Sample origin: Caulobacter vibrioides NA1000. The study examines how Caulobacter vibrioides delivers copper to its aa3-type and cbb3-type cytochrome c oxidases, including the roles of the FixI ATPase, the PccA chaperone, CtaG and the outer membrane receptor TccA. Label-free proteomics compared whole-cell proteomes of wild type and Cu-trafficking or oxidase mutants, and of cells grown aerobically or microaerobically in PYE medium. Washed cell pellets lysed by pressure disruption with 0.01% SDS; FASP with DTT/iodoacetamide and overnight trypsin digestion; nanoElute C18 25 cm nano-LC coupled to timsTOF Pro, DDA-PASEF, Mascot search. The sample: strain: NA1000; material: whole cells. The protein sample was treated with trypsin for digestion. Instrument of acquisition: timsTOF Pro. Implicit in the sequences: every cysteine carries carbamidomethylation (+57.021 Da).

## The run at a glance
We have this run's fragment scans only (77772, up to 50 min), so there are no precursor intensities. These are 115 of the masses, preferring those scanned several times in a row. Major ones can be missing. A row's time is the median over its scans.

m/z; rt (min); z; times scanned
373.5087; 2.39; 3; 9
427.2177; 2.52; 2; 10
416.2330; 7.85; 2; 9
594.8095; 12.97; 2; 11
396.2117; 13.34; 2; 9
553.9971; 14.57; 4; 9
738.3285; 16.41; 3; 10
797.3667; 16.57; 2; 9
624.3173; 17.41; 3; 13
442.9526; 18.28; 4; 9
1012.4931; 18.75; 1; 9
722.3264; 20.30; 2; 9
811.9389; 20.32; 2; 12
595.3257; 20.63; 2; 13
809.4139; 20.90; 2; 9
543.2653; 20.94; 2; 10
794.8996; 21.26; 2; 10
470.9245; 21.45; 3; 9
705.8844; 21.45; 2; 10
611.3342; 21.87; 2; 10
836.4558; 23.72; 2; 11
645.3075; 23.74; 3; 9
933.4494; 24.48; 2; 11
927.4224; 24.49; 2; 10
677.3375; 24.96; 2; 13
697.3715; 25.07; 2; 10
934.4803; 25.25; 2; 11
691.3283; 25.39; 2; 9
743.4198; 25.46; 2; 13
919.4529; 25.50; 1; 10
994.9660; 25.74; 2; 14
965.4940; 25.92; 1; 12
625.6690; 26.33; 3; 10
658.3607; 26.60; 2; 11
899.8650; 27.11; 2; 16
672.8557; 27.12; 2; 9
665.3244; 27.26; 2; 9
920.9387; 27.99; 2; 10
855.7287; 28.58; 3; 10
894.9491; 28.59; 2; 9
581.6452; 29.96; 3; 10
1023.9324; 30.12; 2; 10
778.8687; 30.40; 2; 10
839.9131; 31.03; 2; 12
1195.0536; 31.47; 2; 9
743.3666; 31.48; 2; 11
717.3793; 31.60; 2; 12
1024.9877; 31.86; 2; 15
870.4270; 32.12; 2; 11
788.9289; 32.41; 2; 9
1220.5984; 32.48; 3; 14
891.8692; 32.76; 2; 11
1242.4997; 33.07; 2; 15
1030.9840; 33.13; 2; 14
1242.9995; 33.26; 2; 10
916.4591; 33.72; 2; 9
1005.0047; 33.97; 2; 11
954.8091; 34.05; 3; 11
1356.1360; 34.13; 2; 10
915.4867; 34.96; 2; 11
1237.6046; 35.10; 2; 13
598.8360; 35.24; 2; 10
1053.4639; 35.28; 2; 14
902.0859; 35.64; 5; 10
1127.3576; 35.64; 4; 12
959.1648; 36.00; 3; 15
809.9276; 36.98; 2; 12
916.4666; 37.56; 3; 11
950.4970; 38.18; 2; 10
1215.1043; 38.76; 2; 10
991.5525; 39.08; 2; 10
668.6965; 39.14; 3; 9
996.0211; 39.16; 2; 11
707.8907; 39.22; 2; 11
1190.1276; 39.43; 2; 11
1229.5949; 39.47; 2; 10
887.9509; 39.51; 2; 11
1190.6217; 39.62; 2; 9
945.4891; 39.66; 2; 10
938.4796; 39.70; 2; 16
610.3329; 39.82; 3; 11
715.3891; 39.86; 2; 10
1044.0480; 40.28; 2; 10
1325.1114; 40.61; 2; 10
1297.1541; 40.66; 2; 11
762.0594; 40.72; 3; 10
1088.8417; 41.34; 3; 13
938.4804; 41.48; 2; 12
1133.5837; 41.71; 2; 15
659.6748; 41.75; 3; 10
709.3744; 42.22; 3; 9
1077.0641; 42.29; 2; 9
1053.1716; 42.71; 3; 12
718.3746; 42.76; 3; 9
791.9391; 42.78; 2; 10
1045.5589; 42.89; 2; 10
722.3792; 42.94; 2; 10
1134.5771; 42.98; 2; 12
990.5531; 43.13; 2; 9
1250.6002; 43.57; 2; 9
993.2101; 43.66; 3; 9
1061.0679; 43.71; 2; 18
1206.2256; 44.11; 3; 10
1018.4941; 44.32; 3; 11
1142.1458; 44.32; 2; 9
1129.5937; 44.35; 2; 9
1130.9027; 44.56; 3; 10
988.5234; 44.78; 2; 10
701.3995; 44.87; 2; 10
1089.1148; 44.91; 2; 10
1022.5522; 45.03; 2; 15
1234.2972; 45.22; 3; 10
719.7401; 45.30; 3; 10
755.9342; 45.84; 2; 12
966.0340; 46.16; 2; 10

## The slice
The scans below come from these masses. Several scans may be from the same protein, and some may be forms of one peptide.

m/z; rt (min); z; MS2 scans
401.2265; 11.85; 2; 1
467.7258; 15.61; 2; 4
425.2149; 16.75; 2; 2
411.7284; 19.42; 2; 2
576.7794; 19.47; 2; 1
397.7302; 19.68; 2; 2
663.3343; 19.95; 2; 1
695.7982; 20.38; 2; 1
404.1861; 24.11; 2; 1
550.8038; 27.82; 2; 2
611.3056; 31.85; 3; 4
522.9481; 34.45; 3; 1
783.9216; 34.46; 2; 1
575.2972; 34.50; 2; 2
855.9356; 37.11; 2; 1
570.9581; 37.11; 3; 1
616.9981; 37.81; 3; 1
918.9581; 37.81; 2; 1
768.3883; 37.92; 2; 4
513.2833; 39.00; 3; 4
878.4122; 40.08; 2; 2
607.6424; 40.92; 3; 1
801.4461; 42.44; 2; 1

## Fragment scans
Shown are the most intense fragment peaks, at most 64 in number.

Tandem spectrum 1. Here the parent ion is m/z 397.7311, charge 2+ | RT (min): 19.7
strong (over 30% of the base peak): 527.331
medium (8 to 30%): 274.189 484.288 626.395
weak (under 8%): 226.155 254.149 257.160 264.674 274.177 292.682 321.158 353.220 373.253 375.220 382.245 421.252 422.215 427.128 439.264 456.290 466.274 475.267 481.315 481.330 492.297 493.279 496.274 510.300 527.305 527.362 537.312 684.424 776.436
Match: unassigned

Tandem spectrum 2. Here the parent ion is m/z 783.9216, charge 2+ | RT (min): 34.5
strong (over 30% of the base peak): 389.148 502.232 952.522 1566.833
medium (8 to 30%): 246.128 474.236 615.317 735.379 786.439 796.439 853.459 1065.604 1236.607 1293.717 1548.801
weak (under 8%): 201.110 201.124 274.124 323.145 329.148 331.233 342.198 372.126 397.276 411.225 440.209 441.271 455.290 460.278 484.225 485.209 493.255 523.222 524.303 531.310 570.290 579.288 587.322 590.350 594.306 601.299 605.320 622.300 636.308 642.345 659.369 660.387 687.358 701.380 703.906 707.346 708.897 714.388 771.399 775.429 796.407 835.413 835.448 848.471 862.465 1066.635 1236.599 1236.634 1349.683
Match: CIDLLVGHQAEIAK
Match probability: 0.99
From: Probable coniferyl aldehyde dehydrogenase (calB, Q9A777)
Ions assigned: y2-NH3 201.12; a2 246.13; b2 274.12; internal GHQ 323.15; internal QAE 329.15; y3 331.23; b3 389.15; internal DLLV 441.27; internal IDLL 455.29; y4 460.28; a4 474.24; b4-H2O 484.23; b4 502.23; y10-H2O++ 524.30; y5 531.31; a5 587.32; b5 615.32; y6-NH3 642.35; y6 659.37; y13++ 703.91; b6 714.39; b7 771.40; y7 796.44; y8-H2O 835.45; y8 853.46; y9 952.52; y10 1065.60; b11 1236.61; y12 1293.72; b12 1349.68; parent 1566.83

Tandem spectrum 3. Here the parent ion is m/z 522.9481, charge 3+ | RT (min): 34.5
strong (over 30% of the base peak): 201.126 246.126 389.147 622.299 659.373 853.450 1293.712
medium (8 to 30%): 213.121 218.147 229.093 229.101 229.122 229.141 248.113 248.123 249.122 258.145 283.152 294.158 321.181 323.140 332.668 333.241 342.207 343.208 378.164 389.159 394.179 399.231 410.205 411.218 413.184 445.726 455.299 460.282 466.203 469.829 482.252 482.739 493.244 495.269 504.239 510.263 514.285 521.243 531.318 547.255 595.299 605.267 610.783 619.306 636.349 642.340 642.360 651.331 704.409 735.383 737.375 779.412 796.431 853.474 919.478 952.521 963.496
The same neutral mass as scan 2, in a different charge state and at about the same time. Recurring here: that scan's b3, y4, y5, y6, y7, y8, y9 and y12.
Match: CIDLLVGHQAEIAK
Match probability: 0.99
From: Probable coniferyl aldehyde dehydrogenase (calB, Q9A777)
Ions assigned: y2-NH3 201.13; y2 218.15; a2 246.13; internal VGH 294.16; y6-H2O++ 321.18; b3 389.15; b8-H2O++ 445.73; y4 460.28; internal HQAE 466.20; y5-NH3 514.29; y5 531.32; y6-NH3 642.34; y6 659.37; y7-NH3 779.41; y7 796.43; y8 853.45; y9 952.52; y12 1293.71

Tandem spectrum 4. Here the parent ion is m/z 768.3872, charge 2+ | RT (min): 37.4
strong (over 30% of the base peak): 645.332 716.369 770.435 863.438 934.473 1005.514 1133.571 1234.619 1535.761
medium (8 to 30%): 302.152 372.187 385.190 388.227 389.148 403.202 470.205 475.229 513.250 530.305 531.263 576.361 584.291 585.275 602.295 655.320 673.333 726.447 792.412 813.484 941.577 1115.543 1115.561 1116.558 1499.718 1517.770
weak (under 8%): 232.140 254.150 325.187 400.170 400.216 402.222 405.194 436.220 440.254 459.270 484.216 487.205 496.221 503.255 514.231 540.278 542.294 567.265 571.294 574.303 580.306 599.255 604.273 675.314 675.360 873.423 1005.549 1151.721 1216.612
Match: MGLTQAAFADAAGVGR
Match probability: 0.99
From: MerR-family transcriptional regulator (CCNA_02822, A0A0H3CAT0)
Ions assigned: y2 232.14; b3 302.15; internal TQAA 372.19; b4-H2O 385.19; y4 388.23; internal GLTQ 400.22; b4 403.20; y5 459.27; y11++ 503.26; b5-H2O 513.25; b5-NH3 514.23; y6 530.31; b5 531.26; a6 574.30; b6-H2O 584.29; b6-NH3 585.28; b6 602.30; y7 645.33; b7-H2O 655.32; b7 673.33; y8 716.37; y9 863.44; b9-H2O 873.42; y10 934.47; y11 1005.51; y12-H2O 1115.56; y12-H2O isotope 1116.56; y12 1133.57; y13-H2O 1216.61; y13 1234.62; parent 1535.76

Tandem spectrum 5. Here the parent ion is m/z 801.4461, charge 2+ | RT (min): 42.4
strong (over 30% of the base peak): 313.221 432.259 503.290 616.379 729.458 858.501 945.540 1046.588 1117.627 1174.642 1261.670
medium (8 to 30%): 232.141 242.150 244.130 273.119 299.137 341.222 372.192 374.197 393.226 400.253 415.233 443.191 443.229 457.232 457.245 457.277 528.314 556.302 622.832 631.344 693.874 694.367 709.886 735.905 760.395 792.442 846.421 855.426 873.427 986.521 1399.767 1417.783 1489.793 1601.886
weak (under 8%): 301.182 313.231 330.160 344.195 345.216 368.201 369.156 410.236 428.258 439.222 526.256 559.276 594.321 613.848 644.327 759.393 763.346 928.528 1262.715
Match: IAGVSGATSELLASIGR
Match probability: 0.99
From: MerR-family transcriptional regulator (CCNA_02822, A0A0H3CAT0)
Ions assigned: y2 232.14; b3 242.15; internal GVS 244.13; b4 341.22; b5-H2O 410.24; y4-NH3 415.23; b5 428.26; y4 432.26; y5 503.29; a7 528.31; b7 556.30; y6 616.38; y13-NH3++ 622.83; y13++ 631.34; y7 729.46; y16-H2O++ 735.91; parent-H2O++ 792.44; b10-H2O 855.43; y8 858.50; b10 873.43; y9-NH3 928.53; y9 945.54; b11 986.52; y10 1046.59; y11 1117.63; y12 1174.64; y13 1261.67; y15-H2O 1399.77; y15 1417.78; parent 1601.89

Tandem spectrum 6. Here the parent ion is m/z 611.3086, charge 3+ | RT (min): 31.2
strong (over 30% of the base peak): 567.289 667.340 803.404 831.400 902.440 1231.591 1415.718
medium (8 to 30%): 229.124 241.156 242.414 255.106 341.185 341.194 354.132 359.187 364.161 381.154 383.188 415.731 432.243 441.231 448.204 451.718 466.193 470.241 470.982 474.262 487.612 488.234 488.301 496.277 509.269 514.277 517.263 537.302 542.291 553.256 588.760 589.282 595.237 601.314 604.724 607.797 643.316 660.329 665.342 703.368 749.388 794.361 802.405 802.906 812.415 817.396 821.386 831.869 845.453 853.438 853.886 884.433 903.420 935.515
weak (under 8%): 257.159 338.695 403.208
Match: VESTAITDIAYTPEHGK
Match probability: 0.99
From: KTSC domain protein (CCNA_00127, A0A0H3C3U1)
Ions assigned: y3 341.19; internal PEH 364.16; y8++ 451.72; y4 470.24; b5 488.23; y5 567.29; b6 601.31; y11-NH3++ 607.80; y15++ 802.41; y15++ isotope 802.91; b8 817.40; y7 831.40; y8-H2O 884.43; y8 902.44; y11 1231.59; y13 1415.72

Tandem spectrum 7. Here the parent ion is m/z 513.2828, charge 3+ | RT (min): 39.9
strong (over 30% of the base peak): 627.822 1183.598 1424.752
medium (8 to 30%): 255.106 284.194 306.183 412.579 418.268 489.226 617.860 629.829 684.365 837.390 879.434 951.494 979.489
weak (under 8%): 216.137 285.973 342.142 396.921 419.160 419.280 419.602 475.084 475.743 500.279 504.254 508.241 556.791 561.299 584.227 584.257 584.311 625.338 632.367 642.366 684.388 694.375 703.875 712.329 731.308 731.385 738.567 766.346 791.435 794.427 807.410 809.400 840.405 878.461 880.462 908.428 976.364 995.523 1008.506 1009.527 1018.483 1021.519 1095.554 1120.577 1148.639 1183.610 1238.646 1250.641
Match: LGLAADRFFEIASK
Match probability: 0.99
From: 3-hydroxyisobutyrate dehydrogenase (CCNA_01416, A0A0H3C9B4)
Ions assigned: y2-H2O 216.14; b3 284.19; y4 418.27; y9++ 556.79; y11++ 627.82; y12++ 684.37; y6 694.38; y13-H2O++ 703.88; y9-NH3 1095.55; b10 1120.58; y10 1183.61; y13 1424.75

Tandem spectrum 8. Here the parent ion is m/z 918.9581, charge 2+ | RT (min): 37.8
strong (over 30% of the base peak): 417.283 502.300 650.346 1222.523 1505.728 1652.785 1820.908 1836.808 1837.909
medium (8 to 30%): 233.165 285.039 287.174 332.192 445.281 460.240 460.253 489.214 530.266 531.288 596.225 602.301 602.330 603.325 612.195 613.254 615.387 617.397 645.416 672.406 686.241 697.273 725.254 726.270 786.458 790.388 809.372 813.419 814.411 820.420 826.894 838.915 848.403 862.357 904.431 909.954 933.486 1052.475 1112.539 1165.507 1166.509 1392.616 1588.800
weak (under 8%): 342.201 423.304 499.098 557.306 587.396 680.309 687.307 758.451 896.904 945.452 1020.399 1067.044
Match: IAFIGLGNM[+15.9949]GGGMAANQAK
Match probability: 0.99
From: 3-hydroxyisobutyrate dehydrogenase (CCNA_01416, A0A0H3C9B4)
Ions assigned: b3 332.19; a4 417.28; b4 445.28; y4 460.25; b5 502.30; y5 531.29; y6 602.33; b6 615.39; b7 672.41; a8 758.45; b8 786.46; y8 790.39; y17++ 826.89; y10 904.43; parent-H2O++ 909.95; b9 933.49; y12 1165.51; y12 isotope 1166.51; y13 1222.52; y15 1392.62; y16 1505.73; y17 1652.79

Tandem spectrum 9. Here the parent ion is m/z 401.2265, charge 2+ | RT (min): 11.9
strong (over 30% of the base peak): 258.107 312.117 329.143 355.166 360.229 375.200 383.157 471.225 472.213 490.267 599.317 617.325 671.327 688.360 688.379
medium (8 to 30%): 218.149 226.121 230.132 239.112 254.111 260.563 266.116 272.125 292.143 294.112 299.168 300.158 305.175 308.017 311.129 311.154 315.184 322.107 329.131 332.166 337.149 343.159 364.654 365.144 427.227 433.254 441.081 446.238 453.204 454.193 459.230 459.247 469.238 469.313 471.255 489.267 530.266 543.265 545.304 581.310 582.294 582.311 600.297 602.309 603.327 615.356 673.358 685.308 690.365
Match: LAQEAAAK
Match probability: 0.90
From: 3-hydroxyisobutyrate dehydrogenase (CCNA_01416, A0A0H3C9B4)
Ions assigned: y2 218.15; internal EAA 272.13; y6-H2O++ 300.16; internal AQE 329.14; internal EAAA 343.16; y4 360.23; y5-H2O 471.26; y5 489.27; y6-H2O 599.32; y6-NH3 600.30; y6 617.33; y7-NH3 671.33; y7 688.36

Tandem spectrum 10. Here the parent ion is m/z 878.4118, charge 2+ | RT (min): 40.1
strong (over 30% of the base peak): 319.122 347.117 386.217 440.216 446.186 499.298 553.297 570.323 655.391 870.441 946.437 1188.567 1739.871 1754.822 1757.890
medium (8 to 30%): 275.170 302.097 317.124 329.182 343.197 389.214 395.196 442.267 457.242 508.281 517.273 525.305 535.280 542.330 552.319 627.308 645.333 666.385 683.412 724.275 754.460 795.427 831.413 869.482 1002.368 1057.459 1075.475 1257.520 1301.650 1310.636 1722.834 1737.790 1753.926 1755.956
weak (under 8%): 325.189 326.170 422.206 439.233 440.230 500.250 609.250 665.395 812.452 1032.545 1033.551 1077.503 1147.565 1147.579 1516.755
Match: CWVYDYDVGVLPNR
Match probability: 0.99
From: Beta/gamma crystallin family protein (CCNA_01075, A0A0H3C5H4)
Ions assigned: a2 319.12; internal LPN 325.19; b2 347.12; y3 386.22; b3 446.19; y4 499.30; b4 609.25; y6 655.39; b5 724.28; y7 754.46; y8 869.48; b7 1002.37; y9 1032.55; y9 isotope 1033.55; y10 1147.58; b10 1257.52; y11 1310.64

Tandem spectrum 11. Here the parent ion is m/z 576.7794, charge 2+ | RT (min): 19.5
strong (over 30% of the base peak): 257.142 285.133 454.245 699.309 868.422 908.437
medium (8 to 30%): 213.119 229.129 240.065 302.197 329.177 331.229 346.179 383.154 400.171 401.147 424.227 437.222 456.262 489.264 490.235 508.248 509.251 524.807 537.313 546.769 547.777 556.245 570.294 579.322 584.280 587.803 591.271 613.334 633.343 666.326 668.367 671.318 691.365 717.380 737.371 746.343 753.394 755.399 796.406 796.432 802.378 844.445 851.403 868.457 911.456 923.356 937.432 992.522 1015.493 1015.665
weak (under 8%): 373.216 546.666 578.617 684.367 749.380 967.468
Match: HFDALDAHAR
Match probability: 0.99
From: Triphosphate tunnel metalloenzyme family protein (CCNA_03637, A0A0H3CDM4)
Ions assigned: y2-NH3 229.13; a2 257.14; b2 285.13; y4-NH3 437.22; y4 454.25; y9++ 508.25; b5 584.28; b6 699.31; y7 753.39; y8-NH3 851.40; y8 868.42; y9 1015.49

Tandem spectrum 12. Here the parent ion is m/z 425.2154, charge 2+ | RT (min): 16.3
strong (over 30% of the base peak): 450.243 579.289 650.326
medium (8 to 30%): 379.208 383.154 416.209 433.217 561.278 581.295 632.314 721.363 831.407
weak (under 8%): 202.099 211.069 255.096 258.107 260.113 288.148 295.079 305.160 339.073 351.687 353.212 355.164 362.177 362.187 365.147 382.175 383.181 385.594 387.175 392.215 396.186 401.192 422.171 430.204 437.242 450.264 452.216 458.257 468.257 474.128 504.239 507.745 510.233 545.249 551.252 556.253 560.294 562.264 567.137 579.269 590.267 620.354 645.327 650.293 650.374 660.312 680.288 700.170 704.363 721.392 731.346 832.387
Match: QAAEAGFR
Match probability: 0.99
From: 3-hydroxyisobutyrate dehydrogenase (CCNA_01416, A0A0H3C9B4)
Ions assigned: internal EAG 258.11; y2-NH3 305.16; y3 379.21; b4-H2O 382.18; b4-NH3 383.15; parent-H2O++ 416.21; y4-NH3 433.22; y4 450.24; b6-H2O 510.23; y5-H2O 561.28; y5-NH3 562.26; y5 579.29; y6-H2O 632.31; y6 650.33; y7 721.36

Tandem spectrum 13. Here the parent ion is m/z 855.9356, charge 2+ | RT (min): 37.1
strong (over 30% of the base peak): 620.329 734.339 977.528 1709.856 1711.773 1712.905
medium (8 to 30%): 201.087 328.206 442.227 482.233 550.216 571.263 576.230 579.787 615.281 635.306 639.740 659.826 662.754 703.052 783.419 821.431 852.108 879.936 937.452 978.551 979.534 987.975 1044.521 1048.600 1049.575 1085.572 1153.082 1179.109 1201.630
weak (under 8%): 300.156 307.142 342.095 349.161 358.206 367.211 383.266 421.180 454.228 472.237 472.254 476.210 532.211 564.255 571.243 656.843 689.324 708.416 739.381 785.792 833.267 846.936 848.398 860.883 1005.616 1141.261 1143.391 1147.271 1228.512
Match: YAAEDLAPLFPNHPR
Match probability: 0.60
From: Triphosphate tunnel metalloenzyme family protein (CCNA_03637, A0A0H3CDM4), if the peptide is right
Ions assigned: internal DLA 300.16; internal PNH 349.16; internal LFPN 472.25; b5-H2O 532.21; b5 550.22; y5 620.33; b7 734.34; parent-H2O++ 846.94; y8 977.53

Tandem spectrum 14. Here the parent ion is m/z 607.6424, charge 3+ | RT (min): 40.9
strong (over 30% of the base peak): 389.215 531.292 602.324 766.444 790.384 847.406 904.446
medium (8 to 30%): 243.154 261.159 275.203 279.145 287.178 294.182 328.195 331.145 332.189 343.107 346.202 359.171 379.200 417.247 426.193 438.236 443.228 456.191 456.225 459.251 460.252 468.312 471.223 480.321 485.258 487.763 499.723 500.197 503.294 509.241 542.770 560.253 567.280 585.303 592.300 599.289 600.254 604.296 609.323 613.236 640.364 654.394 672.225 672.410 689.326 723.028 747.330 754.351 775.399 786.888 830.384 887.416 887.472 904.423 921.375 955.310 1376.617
Relative to scan 8, the neutral mass is about 16.00 Da lighter. Shared peaks include that scan's b7, y4, y5, y6, y8 and y10. Moved by the same mass: scan 8's y15 to 1376.62.
Match: IAFIGLGNMGGGMAANQAK
Match probability: 0.99
From: 3-hydroxyisobutyrate dehydrogenase (CCNA_01416, A0A0H3C9B4)
Ions assigned: y3-H2O 328.20; internal GMAA 331.15; y3 346.20; internal AFIG 389.22; y4-NH3 443.23; y4 460.25; y5 531.29; y6-NH3 585.30; y6 602.32; b7-H2O 654.39; b7 672.41; y8 790.38; y9-NH3 830.38; y9 847.41; y10-NH3 887.42; y10 904.42; y15 1376.62

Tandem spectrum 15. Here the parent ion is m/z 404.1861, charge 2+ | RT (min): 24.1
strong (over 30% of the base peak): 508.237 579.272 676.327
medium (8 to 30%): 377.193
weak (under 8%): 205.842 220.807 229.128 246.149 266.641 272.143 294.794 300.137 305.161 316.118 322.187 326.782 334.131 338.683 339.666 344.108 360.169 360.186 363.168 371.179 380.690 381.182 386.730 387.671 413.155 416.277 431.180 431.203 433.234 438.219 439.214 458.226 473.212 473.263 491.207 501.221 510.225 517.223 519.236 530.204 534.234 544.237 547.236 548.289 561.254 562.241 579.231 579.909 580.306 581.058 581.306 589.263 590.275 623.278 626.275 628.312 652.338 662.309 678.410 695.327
Match: MPAMMAR
Match probability: 0.99
From: Membrane permease (CCNA_02971, A0A0H3CB40)
Ions assigned: y2-NH3 229.13; a3 272.14; b3 300.14; y3-NH3 360.17; y3 377.19; b4 431.18; y4-NH3 491.21; y4 508.24; y5-NH3 562.24; y5 579.27; y6 676.33

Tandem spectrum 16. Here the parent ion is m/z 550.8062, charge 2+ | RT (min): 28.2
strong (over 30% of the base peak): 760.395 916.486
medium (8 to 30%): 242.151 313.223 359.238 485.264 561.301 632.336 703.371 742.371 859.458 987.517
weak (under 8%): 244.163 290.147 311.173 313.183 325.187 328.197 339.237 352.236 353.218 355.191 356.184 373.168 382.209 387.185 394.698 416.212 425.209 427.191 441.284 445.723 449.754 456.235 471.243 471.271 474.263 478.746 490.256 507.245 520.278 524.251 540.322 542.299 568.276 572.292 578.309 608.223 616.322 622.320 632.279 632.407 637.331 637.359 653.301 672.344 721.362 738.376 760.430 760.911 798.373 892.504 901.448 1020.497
Match: IAGVGAASDALR
Match probability: 0.99
From: MerR-family transcriptional regulator (CCNA_02822, A0A0H3CAT0)
Ions assigned: b3 242.15; y3 359.24; internal SDAL 387.19; y4 474.26; y11-H2O++ 485.26; b7 540.32; parent-NH3++ 542.30; y5 561.30; y6 632.34; y7 703.37; b9 742.37; y8 760.40; y9 859.46; y10 916.49; y11 987.52

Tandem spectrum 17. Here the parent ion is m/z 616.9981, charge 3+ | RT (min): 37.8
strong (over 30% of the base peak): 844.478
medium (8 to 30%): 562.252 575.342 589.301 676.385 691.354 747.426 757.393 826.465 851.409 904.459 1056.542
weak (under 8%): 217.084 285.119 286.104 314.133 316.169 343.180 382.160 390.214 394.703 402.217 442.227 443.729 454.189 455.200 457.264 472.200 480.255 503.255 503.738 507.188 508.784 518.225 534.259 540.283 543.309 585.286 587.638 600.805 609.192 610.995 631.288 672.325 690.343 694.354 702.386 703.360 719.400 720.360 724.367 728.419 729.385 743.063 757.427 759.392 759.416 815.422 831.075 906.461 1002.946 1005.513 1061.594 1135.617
Match: AMIKPSEFTPATSDLLK
Match probability: 0.99
From: Probable coniferyl aldehyde dehydrogenase (calB, Q9A777)
Ions assigned: internal SE 217.08; internal PSE 314.13; b3 316.17; internal KPSE 442.23; b8-H2O++ 443.73; b9++ 503.26; internal PSEFT 562.25; y5 575.34; internal PATSDL 585.29; parent-H2O+++ 611.00; y6 676.39; y13-H2O++ 694.35; y13++ 703.36; y7 747.43; b7 757.39; y8-H2O 826.47; y8 844.48; b8 904.46; b9 1005.51

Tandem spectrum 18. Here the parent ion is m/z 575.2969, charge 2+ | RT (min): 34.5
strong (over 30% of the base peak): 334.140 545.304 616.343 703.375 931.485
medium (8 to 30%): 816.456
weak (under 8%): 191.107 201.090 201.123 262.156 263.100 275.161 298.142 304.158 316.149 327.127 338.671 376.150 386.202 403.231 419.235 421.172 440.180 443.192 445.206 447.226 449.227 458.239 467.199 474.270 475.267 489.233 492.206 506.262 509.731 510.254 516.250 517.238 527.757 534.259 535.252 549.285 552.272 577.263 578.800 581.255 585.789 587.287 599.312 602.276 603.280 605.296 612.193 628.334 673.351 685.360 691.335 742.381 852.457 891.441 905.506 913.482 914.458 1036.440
Match: AFDLSAAAVER
Match probability: 0.99
From: 3-hydroxyisobutyrate dehydrogenase (CCNA_01416, A0A0H3C9B4)
Ions assigned: internal LS 201.12; internal DLS-H2O 298.14; y2 304.16; internal DLS 316.15; b3 334.14; y3-NH3 386.20; y3 403.23; b4 447.23; y4 474.27; a5 506.26; b5-H2O 516.25; b5 534.26; y5 545.30; b6-H2O 587.29; y6-NH3 599.31; b6 605.30; y6 616.34; y7-H2O 685.36; y7 703.38; y8 816.46; y9-H2O 913.48; y9-NH3 914.46; y9 931.49

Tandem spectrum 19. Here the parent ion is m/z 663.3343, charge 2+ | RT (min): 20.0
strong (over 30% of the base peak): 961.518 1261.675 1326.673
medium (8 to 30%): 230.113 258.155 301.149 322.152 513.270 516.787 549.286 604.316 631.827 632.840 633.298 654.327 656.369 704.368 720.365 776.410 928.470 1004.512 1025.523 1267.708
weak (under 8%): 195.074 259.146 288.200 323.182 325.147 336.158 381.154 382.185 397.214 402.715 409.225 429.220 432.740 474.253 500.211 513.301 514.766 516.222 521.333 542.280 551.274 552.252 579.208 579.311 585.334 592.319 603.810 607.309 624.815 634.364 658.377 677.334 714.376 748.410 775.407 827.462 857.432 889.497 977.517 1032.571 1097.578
Match: TQAPAHAVLDM[+15.9949]R
Match probability: 0.99
From: Two-component receiver protein SpdR (spdR, A0A0H3C6B9)
Ions assigned: b2 230.11; y2-CH4SO 258.16; b3 301.15; y2 322.15; y7++ 429.22; y9++ 513.27; y5-CH4SO 585.33; y11-H2O++ 603.81; parent-H2O++ 654.33; b7 677.33; y6 720.37; a8 748.41; b8 776.41; y7 857.43; b9 889.50; y8 928.47; y9-CH4SO 961.52; b10 1004.51; y9 1025.52

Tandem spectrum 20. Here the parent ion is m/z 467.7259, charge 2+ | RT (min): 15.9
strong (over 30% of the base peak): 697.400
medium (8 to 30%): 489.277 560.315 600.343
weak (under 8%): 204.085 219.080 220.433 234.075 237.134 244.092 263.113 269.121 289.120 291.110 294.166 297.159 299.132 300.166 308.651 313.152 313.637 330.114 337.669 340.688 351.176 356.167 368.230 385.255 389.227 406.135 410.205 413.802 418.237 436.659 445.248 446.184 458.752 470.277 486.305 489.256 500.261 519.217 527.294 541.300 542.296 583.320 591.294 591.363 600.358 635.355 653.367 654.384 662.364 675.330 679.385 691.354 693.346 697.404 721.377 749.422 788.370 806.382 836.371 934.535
Match: GADMATAAAR
Match probability: 0.90
From: Probable coniferyl aldehyde dehydrogenase (calB, Q9A777)
Ions assigned: b3 244.09; y3-NH3 300.17; y7-NH3++ 337.67; y5 489.28; y6 560.32; y7 691.35; y8-H2O 788.37; y8 806.38

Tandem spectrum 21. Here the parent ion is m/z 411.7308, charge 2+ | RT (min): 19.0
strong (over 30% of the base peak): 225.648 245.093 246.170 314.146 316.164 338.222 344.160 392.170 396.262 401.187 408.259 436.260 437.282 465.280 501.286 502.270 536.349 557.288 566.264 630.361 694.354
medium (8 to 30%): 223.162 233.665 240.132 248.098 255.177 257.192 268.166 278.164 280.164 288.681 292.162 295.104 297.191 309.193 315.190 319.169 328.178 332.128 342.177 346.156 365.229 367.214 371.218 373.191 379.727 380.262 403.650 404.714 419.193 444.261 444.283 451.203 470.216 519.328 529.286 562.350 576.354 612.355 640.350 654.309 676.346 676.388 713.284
Match: no confident match

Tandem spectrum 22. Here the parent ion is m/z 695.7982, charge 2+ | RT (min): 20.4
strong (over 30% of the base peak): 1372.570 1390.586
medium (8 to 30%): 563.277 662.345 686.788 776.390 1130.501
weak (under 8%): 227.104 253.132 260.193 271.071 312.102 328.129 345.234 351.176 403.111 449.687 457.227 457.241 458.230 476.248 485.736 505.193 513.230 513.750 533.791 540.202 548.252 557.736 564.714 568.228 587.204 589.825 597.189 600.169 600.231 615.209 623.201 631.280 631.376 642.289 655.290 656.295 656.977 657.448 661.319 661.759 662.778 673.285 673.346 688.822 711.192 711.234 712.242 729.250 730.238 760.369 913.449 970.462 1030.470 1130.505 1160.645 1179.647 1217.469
Match: EMCGHNVSETAR
Match probability: 0.99
From: Two-component receiver protein SpdR (spdR, A0A0H3C6B9)
Ions assigned: internal HNV 351.18; b3-H2O 403.11; y8++ 457.23; y4-H2O 458.23; y4 476.25; y9++ 485.74; y5 563.28; b10-NH3++ 564.71; a5 587.20; b5-H2O 597.19; b11-NH3++ 600.23; b5 615.21; y11++ 631.28; y6 662.35; parent-H2O++ 686.79; b6-H2O 711.23; b6 729.25; y7 776.39; y8 913.45; y9 970.46; y10 1130.50; parent 1390.59

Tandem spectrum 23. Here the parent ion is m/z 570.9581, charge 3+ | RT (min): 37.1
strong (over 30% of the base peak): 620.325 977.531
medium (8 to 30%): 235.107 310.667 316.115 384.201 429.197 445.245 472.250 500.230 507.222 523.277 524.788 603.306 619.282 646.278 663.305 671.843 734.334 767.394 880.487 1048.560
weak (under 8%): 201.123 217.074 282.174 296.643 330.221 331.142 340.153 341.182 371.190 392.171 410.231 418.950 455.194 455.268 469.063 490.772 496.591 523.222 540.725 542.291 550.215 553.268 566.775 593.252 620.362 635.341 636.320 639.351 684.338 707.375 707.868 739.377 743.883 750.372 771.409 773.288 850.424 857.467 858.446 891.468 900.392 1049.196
Match: YAAEDLAPLFPNHPR
Match probability: 0.99
From: Triphosphate tunnel metalloenzyme family protein (CCNA_03637, A0A0H3CDM4)
Ions assigned: b2 235.11; y5++ 310.67; internal AED 316.12; y6++ 384.20; internal AEDL 429.20; internal PLFP 455.27; y4 523.28; y9++ 524.79; b5 550.22; y5-NH3 603.31; y5 620.33; b6 663.31; b7 734.33; y6-NH3 750.37; y6 767.39; y7 880.49; y8 977.53; y9 1048.56

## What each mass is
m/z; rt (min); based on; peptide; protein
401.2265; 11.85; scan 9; LAQEAAAK; 3-hydroxyisobutyrate dehydrogenase (A0A0H3C9B4)
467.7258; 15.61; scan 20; GADMATAAAR; calB
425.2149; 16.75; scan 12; QAAEAGFR; 3-hydroxyisobutyrate dehydrogenase (A0A0H3C9B4)
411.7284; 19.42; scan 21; unknown; -
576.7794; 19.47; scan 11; HFDALDAHAR; Triphosphate tunnel metalloenzyme family protein (A0A0H3CDM4)
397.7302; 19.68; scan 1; unknown; -
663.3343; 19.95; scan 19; TQAPAHAVLDM[+15.9949]R; spdR
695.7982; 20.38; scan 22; EMCGHNVSETAR; spdR
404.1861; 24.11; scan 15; MPAMMAR; Membrane permease (A0A0H3CB40)
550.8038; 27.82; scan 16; IAGVGAASDALR; MerR-family transcriptional regulator (A0A0H3CAT0)
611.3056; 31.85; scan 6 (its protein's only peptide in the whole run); VESTAITDIAYTPEHGK; KTSC domain protein (A0A0H3C3U1) (rests on one peptide)
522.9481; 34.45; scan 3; CIDLLVGHQAEIAK; calB
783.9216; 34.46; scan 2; CIDLLVGHQAEIAK; calB
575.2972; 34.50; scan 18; AFDLSAAAVER; 3-hydroxyisobutyrate dehydrogenase (A0A0H3C9B4)
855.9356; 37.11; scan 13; YAAEDLAPLFPNHPR (uncertain); Triphosphate tunnel metalloenzyme family protein (A0A0H3CDM4), if the peptide is right
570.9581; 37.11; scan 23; YAAEDLAPLFPNHPR; Triphosphate tunnel metalloenzyme family protein (A0A0H3CDM4)
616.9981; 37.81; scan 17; AMIKPSEFTPATSDLLK; calB
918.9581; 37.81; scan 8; IAFIGLGNM[+15.9949]GGGMAANQAK; 3-hydroxyisobutyrate dehydrogenase (A0A0H3C9B4)
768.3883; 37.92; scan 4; MGLTQAAFADAAGVGR; MerR-family transcriptional regulator (A0A0H3CAT0)
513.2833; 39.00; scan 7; LGLAADRFFEIASK; 3-hydroxyisobutyrate dehydrogenase (A0A0H3C9B4)
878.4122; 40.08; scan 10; CWVYDYDVGVLPNR; Beta/gamma crystallin family protein (A0A0H3C5H4)
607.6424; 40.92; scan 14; IAFIGLGNMGGGMAANQAK; 3-hydroxyisobutyrate dehydrogenase (A0A0H3C9B4)
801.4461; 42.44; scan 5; IAGVSGATSELLASIGR; MerR-family transcriptional regulator (A0A0H3CAT0)

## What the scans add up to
- Scans 2, 3, 17 and 20: 3 peptides of Probable coniferyl aldehyde dehydrogenase (calB, Q9A777). These scans cover residues 45-58, 151-167 and 238-247 of its 485 residues.
- Scans 4, 5 and 16: 3 peptides of MerR-family transcriptional regulator (CCNA_02822, A0A0H3CAT0). These scans cover residues 47-63, 86-97 and 235-250 of its 284 residues.
- Scans 7, 8, 9, 12, 14 and 18: 5 peptides of 3-hydroxyisobutyrate dehydrogenase (CCNA_01416, A0A0H3C9B4). These scans cover residues 4-22, 29-39, 106-113, 193-206 and 248-255 of its 298 residues.
- Scans 11 and 23: 2 peptides of Triphosphate tunnel metalloenzyme family protein (CCNA_03637, A0A0H3CDM4). These scans cover residues 401-410 and 422-436 of its 509 residues. Scan 13 may belong here too.
- Scans 19 and 22: 2 peptides of Two-component receiver protein SpdR (spdR, A0A0H3C6B9). These scans cover residues 55-66 and 155-166 of its 185 residues.